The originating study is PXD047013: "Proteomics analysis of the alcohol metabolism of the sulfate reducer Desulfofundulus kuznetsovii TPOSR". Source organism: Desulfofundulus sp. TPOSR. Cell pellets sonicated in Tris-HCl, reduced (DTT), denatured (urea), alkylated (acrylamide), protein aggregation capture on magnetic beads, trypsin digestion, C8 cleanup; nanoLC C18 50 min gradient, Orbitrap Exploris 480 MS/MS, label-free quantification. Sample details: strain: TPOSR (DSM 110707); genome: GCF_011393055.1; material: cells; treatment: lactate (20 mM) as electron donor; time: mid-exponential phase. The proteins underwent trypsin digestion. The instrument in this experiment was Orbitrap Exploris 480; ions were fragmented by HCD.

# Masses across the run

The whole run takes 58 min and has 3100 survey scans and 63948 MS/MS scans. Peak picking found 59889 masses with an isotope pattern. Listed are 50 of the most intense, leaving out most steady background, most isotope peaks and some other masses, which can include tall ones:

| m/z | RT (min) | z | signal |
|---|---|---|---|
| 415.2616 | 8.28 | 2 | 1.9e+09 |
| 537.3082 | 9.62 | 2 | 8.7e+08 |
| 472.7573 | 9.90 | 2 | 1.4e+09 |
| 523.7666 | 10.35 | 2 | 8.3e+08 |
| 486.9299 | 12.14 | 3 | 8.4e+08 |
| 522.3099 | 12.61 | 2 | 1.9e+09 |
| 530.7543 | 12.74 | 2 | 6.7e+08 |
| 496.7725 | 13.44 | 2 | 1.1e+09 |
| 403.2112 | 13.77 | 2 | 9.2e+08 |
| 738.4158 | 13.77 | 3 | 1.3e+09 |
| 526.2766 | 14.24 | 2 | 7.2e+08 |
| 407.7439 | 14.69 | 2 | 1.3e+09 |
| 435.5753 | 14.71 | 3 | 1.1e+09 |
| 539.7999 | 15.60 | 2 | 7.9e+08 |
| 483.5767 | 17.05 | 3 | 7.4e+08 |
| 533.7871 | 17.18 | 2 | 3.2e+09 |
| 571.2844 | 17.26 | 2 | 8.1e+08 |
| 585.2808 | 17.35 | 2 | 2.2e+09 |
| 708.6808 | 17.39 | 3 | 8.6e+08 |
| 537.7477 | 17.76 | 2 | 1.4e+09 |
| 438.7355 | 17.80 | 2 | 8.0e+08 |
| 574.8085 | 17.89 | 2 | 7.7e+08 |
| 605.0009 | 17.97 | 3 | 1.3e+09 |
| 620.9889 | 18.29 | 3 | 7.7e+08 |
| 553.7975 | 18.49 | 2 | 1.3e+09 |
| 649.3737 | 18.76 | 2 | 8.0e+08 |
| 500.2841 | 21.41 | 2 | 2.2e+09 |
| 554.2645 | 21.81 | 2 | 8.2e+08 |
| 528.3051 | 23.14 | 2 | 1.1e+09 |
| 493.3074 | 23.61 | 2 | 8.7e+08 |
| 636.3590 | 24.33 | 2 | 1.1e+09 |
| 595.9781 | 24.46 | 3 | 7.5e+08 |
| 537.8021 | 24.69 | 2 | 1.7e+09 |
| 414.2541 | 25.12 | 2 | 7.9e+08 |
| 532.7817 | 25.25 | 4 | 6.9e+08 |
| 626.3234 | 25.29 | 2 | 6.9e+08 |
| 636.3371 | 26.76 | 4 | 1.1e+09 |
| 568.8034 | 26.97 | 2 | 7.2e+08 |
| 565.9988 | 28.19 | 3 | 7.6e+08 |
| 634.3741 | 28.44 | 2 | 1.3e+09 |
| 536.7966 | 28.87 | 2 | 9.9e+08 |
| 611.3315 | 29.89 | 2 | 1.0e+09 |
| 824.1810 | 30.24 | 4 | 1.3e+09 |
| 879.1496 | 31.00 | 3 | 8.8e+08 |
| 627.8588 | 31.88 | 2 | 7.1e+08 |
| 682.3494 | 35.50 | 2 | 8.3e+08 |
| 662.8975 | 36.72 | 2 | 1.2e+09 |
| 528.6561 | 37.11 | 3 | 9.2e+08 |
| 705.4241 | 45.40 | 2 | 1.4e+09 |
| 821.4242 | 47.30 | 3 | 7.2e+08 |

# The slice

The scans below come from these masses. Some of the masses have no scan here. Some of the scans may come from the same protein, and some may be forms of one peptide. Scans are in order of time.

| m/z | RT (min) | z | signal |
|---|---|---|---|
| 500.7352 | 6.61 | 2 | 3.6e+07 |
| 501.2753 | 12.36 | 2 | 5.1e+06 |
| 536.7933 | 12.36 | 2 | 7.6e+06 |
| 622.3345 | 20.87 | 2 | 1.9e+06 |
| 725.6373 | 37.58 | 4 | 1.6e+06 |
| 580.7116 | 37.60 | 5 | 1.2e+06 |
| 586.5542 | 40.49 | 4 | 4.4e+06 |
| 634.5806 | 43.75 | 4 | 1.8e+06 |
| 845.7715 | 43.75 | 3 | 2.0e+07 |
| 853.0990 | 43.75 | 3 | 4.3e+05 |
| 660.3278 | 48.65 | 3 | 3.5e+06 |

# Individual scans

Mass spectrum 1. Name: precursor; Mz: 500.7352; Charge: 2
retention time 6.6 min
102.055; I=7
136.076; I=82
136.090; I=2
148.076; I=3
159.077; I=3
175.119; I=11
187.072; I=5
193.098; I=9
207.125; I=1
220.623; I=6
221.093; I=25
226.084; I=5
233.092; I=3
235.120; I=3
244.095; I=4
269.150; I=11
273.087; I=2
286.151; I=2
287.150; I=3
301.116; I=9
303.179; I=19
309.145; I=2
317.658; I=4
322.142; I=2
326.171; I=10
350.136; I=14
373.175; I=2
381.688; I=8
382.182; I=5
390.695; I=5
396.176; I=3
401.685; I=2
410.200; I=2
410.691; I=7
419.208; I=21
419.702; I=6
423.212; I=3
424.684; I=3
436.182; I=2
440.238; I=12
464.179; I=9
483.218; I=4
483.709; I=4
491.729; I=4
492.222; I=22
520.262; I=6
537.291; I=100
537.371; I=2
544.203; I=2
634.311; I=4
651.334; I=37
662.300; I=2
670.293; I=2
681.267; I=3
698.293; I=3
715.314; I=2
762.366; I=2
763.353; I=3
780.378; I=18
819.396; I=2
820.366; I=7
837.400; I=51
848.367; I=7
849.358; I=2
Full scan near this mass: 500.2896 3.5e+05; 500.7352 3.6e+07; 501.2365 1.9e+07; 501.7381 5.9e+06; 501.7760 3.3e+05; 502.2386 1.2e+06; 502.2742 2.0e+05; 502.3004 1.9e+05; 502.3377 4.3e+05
Candidates, best first:
1) YGENPHQR | very high, 99%
From: Bifunctional purine biosynthesis protein PurH (purH, A0A1M6IV41, Desulfofundulus thermosubterraneus)
Ions assigned:
102.06	imm E
136.08	imm Y
159.08	GE-CO internal
175.12	y1
187.07	GE internal
193.10	a2
207.13	PH-CO internal
221.09	b2
226.08	EN-H2O internal
235.12	PH internal
244.10	EN internal
269.15	y4++
286.15	y2-NH3
301.12	GEN internal
303.18	y2
317.66	y5-NH3++
322.14	a3
326.17	y5++
350.14	b3
381.69	y6-H2O++
382.18	y6-NH3++
390.70	y6++
410.20	y7-H2O++
410.69	y7-NH3++
419.21	y7++
423.21	y3-NH3
436.18	a4
440.24	y3
464.18	b4
491.73	prec-H2O++
492.22	prec-NH3++
520.26	y4-NH3
537.29	y4
544.20	b5-NH3
634.31	y5-NH3
651.33	y5
670.29	a6
681.27	b6-NH3
698.29	b6
762.37	y6-H2O
763.35	y6-NH3
780.38	y6
819.40	y7-H2O
820.37	y7-NH3
837.40	y7

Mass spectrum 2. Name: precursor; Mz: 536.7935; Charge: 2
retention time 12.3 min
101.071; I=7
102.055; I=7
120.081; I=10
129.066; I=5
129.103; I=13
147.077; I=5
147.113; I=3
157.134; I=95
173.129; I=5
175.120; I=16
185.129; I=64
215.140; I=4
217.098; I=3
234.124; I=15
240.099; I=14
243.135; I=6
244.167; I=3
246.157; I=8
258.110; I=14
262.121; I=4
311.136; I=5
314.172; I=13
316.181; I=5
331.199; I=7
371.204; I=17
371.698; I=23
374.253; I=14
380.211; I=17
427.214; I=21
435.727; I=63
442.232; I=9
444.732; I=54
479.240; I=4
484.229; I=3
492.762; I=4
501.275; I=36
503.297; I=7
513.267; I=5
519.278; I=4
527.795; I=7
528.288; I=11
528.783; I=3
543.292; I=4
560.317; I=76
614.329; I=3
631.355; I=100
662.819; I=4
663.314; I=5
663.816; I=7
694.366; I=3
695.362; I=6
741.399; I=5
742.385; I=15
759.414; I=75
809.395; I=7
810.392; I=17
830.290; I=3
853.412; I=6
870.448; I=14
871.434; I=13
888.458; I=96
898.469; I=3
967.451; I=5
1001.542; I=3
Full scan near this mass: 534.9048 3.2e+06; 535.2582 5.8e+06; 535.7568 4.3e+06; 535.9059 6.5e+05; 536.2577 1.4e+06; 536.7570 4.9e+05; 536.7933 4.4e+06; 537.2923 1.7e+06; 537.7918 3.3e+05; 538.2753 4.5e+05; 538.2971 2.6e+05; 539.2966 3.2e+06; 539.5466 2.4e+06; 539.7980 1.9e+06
Candidates, best first:
1) ALEQAGEKAR | very high, 99%
From: Bifunctional purine biosynthesis protein PurH (purH, A0A1M6IV41, Desulfofundulus thermosubterraneus)
Ions assigned:
101.07	imm Q
102.06	imm E
129.07	AG internal
157.13	a2
175.12	y1
185.13	b2
215.14	LE-CO internal
240.10	EQ-H2O internal
243.14	LE internal
246.16	y2
258.11	EQ internal
314.17	b3
316.18	y6++
371.20	y7-H2O++
371.70	y7-NH3++
374.25	y3
380.21	y7++
435.73	y8-H2O++
442.23	b4
444.73	y8++
492.76	y9-NH3++
501.28	y9++
503.30	y4
513.27	b5
543.29	y5-NH3
560.32	y5
614.33	y6-NH3
631.36	y6
741.40	y7-H2O
742.39	y7-NH3
759.41	y7
870.45	y8-H2O
871.43	y8-NH3
888.46	y8
898.47	b9
1001.54	y9

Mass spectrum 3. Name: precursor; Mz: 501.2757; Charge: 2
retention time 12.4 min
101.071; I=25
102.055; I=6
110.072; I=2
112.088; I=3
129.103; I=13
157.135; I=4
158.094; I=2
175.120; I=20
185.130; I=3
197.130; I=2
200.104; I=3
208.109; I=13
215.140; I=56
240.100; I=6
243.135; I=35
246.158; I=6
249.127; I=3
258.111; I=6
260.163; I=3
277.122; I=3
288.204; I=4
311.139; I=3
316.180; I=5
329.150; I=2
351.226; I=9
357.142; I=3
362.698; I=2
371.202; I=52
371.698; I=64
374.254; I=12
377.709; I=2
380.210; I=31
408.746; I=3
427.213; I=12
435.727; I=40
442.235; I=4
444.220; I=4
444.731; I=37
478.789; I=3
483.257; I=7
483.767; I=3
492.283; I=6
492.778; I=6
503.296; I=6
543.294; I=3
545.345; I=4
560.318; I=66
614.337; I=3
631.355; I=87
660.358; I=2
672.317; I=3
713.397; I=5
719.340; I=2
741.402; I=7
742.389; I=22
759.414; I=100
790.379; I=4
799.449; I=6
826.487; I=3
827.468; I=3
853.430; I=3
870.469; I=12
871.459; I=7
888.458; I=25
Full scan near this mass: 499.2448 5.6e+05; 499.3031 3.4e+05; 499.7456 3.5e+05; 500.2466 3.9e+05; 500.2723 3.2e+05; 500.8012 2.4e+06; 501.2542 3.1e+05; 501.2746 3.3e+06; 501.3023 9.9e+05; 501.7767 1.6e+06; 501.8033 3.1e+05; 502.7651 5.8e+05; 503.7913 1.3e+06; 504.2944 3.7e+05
Compared with scan 2, the neutral mass is about 71.04 Da lighter. The two peak together, so the shorter may have broken off the longer in the ion source. Recurring here: scan 2's y4, y5, y6, y6++, y7, y7++, y8 and y8++. Shifted by that mass: that scan's b3 to 243.14 (b2 here), b5 to 442.24 (b4 here).
Candidates, best first:
1) LEQAGEKAR | very high, 99%
From: Bifunctional purine biosynthesis protein PurH (purH, A0A1M6IV41, Desulfofundulus thermosubterraneus)
Ions assigned:
101.07	imm Q
102.06	imm E
112.09	imm R-NH3
158.09	y1-NH3
175.12	y1
200.10	QA internal
215.14	a2
240.10	EQ-H2O internal
243.14	b2
246.16	y2
258.11	EQ internal
311.14	EQA-H2O internal
316.18	y6++
329.15	EQA internal
371.20	y7-H2O++
371.70	y7-NH3++
374.25	y3
380.21	y7++
435.73	y8-H2O++
442.24	b4
444.73	y8++
503.30	y4
543.29	y5-NH3
560.32	y5
631.36	y6
741.40	y7-H2O
742.39	y7-NH3
759.41	y7
888.46	y8

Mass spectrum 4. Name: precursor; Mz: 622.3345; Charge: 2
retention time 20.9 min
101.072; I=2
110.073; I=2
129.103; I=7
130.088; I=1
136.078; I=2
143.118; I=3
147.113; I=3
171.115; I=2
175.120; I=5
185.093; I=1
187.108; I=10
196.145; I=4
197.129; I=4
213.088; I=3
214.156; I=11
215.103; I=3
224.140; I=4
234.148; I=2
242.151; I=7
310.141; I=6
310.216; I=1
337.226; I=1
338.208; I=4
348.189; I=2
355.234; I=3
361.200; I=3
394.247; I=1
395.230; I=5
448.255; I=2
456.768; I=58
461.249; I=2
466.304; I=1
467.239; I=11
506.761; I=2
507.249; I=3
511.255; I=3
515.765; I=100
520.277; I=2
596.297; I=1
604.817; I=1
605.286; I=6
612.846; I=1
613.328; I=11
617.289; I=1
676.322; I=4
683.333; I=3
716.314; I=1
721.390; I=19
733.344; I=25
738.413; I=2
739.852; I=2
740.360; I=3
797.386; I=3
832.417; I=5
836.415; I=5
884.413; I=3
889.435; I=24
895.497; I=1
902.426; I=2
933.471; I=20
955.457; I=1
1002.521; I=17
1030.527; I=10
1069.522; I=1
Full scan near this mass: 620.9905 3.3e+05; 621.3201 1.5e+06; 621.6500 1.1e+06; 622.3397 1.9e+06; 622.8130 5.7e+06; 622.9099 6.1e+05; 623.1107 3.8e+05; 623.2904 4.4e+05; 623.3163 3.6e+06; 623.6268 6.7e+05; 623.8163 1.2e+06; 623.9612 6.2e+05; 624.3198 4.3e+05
Candidates, best first:
1) QLIGVGAGQMNR | very high, 99%
From: Bifunctional purine biosynthesis protein PurH (purH, A0A1M6IV41, Desulfofundulus thermosubterraneus)
Ions assigned:
101.07	a1
175.12	y1
214.16	a2
224.14	b2-H2O
242.15	b2
337.23	b3-H2O
338.21	b3-NH3
355.23	b3
394.25	b4-H2O
395.23	b4-NH3
605.29	y5
613.33	prec-H2O++
676.32	y6
716.31	y7-NH3
733.34	y7
832.42	y8
889.44	y9
1002.52	y10
Likely also present: DVPPDPIYNSK (2+), giving y1 147.11, b2 215.10, y2 234.15, y3 348.19, y4 511.26, y6 721.39, y7 836.42, y8 933.47, y9 1030.53

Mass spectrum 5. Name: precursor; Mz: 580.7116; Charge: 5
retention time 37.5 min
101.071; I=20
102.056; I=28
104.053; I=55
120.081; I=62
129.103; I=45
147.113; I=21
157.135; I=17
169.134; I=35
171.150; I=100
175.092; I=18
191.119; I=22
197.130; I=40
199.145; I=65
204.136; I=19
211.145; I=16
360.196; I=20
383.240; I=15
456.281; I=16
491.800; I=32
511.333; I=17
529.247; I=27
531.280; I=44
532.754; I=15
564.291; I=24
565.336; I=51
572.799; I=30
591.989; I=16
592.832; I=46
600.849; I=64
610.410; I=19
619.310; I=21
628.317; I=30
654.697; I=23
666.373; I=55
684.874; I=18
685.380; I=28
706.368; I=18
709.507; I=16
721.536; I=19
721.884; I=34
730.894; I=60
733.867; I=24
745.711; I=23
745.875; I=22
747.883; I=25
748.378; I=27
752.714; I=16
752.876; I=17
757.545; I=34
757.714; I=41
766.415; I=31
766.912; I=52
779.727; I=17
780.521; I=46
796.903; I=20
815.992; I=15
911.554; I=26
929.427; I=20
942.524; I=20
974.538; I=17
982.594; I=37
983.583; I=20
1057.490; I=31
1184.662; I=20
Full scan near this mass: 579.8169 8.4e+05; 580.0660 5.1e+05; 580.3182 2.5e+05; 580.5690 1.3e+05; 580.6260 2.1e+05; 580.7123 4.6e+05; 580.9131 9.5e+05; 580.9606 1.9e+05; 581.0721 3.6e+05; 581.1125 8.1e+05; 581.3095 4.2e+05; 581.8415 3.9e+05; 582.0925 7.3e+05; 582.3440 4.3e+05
Candidates, best first:
1) VVTEKQPSEEQLAEMAFAMAVVKHVK | very high, 99%
From: Bifunctional purine biosynthesis protein PurH (purH, A0A1M6IV41, Desulfofundulus thermosubterraneus)
Ions assigned:
101.07	imm Q
102.06	imm E
104.05	imm M
120.08	imm F
129.10	y1-H2O
147.11	y1
171.15	a2
199.15	b2
204.14	y5+++
383.24	y3
456.28	y8++
491.80	y9++
511.33	y4
564.29	b10++
565.34	y10++
600.85	y11++
610.41	y5
619.31	b11-H2O++
628.32	b11++
666.37	y12++
685.38	b6
721.88	y13-H2O++
730.89	y13++
766.42	y14++
766.91	y14++ isotope
780.52	y7
911.55	y8
982.59	y9

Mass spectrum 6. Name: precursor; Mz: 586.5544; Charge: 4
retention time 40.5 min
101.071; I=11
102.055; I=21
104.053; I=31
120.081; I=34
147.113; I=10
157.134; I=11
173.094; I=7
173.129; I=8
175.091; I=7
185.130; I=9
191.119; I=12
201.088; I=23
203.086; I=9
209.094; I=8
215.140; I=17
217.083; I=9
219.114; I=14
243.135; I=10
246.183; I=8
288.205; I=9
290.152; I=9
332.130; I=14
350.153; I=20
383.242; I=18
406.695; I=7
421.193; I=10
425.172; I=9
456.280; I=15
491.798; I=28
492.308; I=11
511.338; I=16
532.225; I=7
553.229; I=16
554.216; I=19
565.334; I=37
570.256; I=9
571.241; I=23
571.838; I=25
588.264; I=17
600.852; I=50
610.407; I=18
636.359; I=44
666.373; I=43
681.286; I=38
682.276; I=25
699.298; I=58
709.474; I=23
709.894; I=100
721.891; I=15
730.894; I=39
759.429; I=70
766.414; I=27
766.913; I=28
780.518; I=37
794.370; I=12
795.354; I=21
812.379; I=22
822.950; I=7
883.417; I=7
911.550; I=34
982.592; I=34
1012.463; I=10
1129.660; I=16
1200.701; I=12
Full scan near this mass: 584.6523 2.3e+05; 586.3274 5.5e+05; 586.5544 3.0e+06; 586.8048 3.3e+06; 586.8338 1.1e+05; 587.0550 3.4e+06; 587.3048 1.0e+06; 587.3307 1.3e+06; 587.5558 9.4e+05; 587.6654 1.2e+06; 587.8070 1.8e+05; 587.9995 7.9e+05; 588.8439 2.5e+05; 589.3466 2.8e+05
Against scan 5, the neutral mass is about 556.33 Da lighter. Recurring here: scan 5's y8++, y9, y9++, y10++, y11++, y12++, y13++ and y14++.
Candidates, best first:
1) QPSEEQLAEMAFAMAVVKHVK | very high, 99%
From: Bifunctional purine biosynthesis protein PurH (purH, A0A1M6IV41, Desulfofundulus thermosubterraneus)
Ions assigned:
101.07	a1
102.06	imm E
104.05	imm M
120.08	imm F
147.11	y1
157.13	LA-CO internal
173.09	AE-CO internal
175.09	MA-CO internal
185.13	LA internal
191.12	AF-CO internal
201.09	AE internal
203.09	MA internal
209.09	b2-NH3
217.08	SE internal
219.11	AF internal
246.18	y2
290.15	AFA internal
332.13	AEM internal
350.15	MAF internal
383.24	y3
421.19	MAFA internal
425.17	b4-NH3
456.28	y8++
491.80	y9++
511.34	y4
553.23	b5-H2O
554.22	b5-NH3
565.33	y10++
571.24	b5
600.85	y11++
610.41	y5
666.37	y12++
681.29	b6-H2O
682.28	b6-NH3
699.30	b6
709.47	y6
721.89	y13-H2O++
730.89	y13++
766.41	y14++
766.91	y14++ isotope
780.52	y7
794.37	b7-H2O
795.35	b7-NH3
812.38	b7
822.95	y15++
883.42	b8
911.55	y8
982.59	y9
1012.46	b9
1129.66	y10
1200.70	y11

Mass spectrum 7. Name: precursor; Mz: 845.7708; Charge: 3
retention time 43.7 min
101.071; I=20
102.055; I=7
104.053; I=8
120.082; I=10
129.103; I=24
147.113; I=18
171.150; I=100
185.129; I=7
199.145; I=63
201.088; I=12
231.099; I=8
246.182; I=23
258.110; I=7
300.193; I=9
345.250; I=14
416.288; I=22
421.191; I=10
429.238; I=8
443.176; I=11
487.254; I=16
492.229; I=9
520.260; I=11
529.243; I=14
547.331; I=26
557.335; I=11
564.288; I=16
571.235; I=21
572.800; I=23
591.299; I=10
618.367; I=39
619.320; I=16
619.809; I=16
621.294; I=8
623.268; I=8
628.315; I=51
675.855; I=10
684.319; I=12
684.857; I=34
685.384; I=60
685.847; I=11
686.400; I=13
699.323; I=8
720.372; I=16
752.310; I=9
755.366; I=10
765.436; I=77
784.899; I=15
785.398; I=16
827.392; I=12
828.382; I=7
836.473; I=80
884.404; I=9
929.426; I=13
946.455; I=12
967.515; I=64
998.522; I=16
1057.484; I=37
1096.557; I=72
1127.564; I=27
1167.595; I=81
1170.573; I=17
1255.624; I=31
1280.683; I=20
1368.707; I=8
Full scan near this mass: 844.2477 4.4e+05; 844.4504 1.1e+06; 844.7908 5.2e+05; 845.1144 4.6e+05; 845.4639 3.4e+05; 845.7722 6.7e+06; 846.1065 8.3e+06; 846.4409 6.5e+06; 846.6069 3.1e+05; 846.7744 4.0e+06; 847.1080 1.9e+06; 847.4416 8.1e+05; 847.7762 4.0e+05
Compared with scan 5, this peptide measures about 364.23 Da lighter. Recurring here: scan 5's b2, b6, b10++, b11++ and y1. Moved by the same mass: that scan's y5 to 246.18 (y2 here), y7 to 416.29 (y4 here), y8 to 547.33 (y5 here), y9 to 618.37 (y6 here).
Candidates, best first:
1) VVTEKQPSEEQLAEMAFAMAVVK | very high, 99%
From: Bifunctional purine biosynthesis protein PurH (purH, A0A1M6IV41, Desulfofundulus thermosubterraneus)
Ions assigned:
101.07	imm Q
102.06	imm E
104.05	imm M
120.08	imm F
129.10	y1-H2O
147.11	y1
171.15	a2
185.13	LA internal
199.15	b2
201.09	AE internal
231.10	TE internal
246.18	y2
258.11	EQ internal
300.19	b3
345.25	y3
416.29	y4
421.19	MAFA internal
429.24	b4
443.18	PSEE internal
487.25	TEKQ internal
547.33	y5
557.34	b5
564.29	b10++
571.24	PSEEQ internal
618.37	y6
628.32	b11++
675.86	b12-H2O++
684.32	PSEEQL internal
684.86	b12++
685.38	b6
720.37	b13++
765.44	y7
784.90	b14++
785.40	b14++ isotope
836.47	y8
967.52	y9
998.52	b9
1096.56	y10
1127.56	b10
1167.60	y11
1255.62	b11
1280.68	y12
1368.71	b12

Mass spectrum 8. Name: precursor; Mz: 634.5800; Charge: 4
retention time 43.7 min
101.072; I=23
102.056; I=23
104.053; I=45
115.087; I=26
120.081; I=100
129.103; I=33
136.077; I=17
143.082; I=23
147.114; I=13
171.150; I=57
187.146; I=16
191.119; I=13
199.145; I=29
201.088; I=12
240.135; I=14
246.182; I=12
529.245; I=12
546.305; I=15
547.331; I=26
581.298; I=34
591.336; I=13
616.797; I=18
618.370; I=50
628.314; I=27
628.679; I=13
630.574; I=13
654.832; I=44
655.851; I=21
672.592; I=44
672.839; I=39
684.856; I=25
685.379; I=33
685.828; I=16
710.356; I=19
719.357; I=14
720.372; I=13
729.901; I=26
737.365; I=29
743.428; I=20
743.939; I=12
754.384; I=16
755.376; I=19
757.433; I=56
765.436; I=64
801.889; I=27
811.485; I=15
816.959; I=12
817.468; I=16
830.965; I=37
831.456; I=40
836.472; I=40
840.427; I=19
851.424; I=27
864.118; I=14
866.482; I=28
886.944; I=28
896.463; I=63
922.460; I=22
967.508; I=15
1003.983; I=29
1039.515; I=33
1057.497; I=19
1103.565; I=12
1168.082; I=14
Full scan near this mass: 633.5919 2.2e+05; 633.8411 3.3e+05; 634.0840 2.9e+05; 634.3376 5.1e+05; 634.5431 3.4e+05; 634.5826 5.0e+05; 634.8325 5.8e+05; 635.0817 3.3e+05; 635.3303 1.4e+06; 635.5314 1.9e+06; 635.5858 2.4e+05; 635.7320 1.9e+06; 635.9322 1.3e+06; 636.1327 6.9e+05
Same neutral mass as scan 7, at another charge and at about the same time. Shared peaks include that scan's b13++, y1, y2, y5, y6, y7, y8 and y9.
Candidates, best first:
1) VVTEKQPSEEQLAEMAFAMAVVK | very high, 99%
From: Bifunctional purine biosynthesis protein PurH (purH, A0A1M6IV41, Desulfofundulus thermosubterraneus)
Ions assigned:
101.07	imm Q
102.06	imm E
104.05	imm M
120.08	imm F
129.10	y1-H2O
147.11	y1
171.15	a2
199.15	b2
246.18	y2
547.33	y5
618.37	y6
628.31	b11++
684.86	b12++
685.38	b6
720.37	b13++
765.44	y7
836.47	y8
967.51	y9

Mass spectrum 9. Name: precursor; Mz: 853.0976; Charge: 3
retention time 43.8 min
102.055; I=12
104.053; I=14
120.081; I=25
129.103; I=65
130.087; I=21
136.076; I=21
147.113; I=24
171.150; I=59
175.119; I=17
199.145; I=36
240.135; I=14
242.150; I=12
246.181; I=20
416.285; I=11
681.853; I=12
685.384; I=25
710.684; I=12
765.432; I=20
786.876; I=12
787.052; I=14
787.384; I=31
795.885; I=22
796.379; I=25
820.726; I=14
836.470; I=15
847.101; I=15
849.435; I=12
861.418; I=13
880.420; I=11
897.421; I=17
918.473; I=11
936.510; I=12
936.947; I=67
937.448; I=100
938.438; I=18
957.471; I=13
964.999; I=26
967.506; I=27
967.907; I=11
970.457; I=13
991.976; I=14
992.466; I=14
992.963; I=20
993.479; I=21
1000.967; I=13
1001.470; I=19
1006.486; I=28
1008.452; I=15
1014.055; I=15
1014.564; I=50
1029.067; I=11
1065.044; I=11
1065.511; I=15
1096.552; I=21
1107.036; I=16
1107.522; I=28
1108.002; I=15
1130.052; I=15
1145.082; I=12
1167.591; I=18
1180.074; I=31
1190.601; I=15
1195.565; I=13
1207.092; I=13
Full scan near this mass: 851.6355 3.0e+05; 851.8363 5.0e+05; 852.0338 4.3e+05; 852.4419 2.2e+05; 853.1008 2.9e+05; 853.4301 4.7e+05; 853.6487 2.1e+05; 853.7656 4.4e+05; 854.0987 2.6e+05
Against scan 8, this peptide measures about 21.98 Da heavier. The peaks in common include scan 8's b2, b6, y1, y2, y7, y8 and y9.
Candidates, best first:
1) VVTEKQPSEEQLAEMAFAMAVVK and a sodium ion in place of a proton (+21.982 Da), position not fixed by the fragments | high, 90%
From: Bifunctional purine biosynthesis protein PurH (purH, A0A1M6IV41, Desulfofundulus thermosubterraneus)
Ions assigned:
102.06	imm E
104.05	imm M
120.08	imm F
129.10	y1-H2O
130.09	y1-NH3
147.11	y1
171.15	a2
199.15	b2
242.15	QL internal
246.18	y2
416.29	y4
685.38	b6
765.43	y7
786.88	b14-H2O++
787.05	y21+++
787.38	b14-NH3++
795.89	b14++
836.47	y8
847.10	prec-H2O+++
861.42	b15++
936.95	y17++
937.45	y17++ isotope
967.51	y9
970.46	b17++
991.98	y18-H2O++
992.47	y18-NH3++
992.96	y18-NH3++ isotope
1000.97	y18++
1001.47	y18++ isotope
1065.04	y19++
1096.55	y10
1107.04	b20++
1167.59	y11
1180.07	y21++

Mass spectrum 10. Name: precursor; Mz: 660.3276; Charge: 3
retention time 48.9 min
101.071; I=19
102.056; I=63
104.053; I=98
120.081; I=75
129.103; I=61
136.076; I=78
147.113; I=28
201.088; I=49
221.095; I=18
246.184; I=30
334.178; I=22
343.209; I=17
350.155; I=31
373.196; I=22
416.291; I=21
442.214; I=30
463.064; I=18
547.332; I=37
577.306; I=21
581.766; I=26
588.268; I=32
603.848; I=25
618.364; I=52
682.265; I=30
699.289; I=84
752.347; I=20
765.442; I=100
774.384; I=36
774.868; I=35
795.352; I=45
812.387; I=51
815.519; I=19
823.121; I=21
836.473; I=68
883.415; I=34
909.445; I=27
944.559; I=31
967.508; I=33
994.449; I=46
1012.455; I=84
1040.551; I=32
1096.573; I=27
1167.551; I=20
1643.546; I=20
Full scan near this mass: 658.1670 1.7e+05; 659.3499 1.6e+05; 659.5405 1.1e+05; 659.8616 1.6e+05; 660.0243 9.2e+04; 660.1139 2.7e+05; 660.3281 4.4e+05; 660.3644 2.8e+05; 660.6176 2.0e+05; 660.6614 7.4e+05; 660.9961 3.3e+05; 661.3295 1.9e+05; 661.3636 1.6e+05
Relative to scan 6, the neutral mass is about 364.23 Da lighter. Recurring here: that scan's b6, b7, b8, b9, y1 and y2. Moved by the same mass: that scan's y7 to 416.29 (y4 here), y8 to 547.33 (y5 here), y9 to 618.36 (y6 here), y10 to 765.44 (y7 here), y11 to 836.47 (y8 here).
Candidates, best first:
1) QPSEEQLAEMAFAMAVVK | very high, 99%
From: Bifunctional purine biosynthesis protein PurH (purH, A0A1M6IV41, Desulfofundulus thermosubterraneus)
Ions assigned:
101.07	a1
102.06	imm E
104.05	imm M
120.08	imm F
129.10	y1-H2O
147.11	y1
201.09	AE internal
246.18	y2
350.16	MAF internal
416.29	y4
547.33	y5
618.36	y6
682.27	b6-NH3
699.29	b6
765.44	y7
795.35	b7-NH3
812.39	b7
836.47	y8
883.42	b8
967.51	y9
994.45	b9-H2O
1012.46	b9
1096.57	y10

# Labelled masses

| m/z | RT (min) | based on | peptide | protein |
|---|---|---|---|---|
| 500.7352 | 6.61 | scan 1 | YGENPHQR | purH |
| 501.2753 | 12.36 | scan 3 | LEQAGEKAR | purH |
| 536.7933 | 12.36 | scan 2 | ALEQAGEKAR | purH |
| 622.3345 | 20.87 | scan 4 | QLIGVGAGQMNR | purH |
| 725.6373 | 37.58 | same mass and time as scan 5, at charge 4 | VVTEKQPSEEQLAEMAFAMAVVKHVK | purH |
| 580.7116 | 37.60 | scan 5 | VVTEKQPSEEQLAEMAFAMAVVKHVK | purH |
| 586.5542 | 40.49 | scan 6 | QPSEEQLAEMAFAMAVVKHVK | purH |
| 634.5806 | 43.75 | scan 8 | VVTEKQPSEEQLAEMAFAMAVVK | purH |
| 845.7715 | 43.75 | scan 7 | VVTEKQPSEEQLAEMAFAMAVVK | purH |
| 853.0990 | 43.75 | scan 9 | VVTEKQPSEEQLAEMAFAMAVVK with a sodium ion in place of a proton (+21.982 Da) (unlocalised) | purH |
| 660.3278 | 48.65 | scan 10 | QPSEEQLAEMAFAMAVVK | purH |

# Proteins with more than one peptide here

- Scans 1, 2, 3, 4, 5, 6, 7, 8, 9 and 10: 8 peptides of Bifunctional purine biosynthesis protein PurH (purH, A0A1M6IV41, Desulfofundulus thermosubterraneus). These scans cover residues 212-219, 387-412, 423-434 and 441-450 of its 510 residues.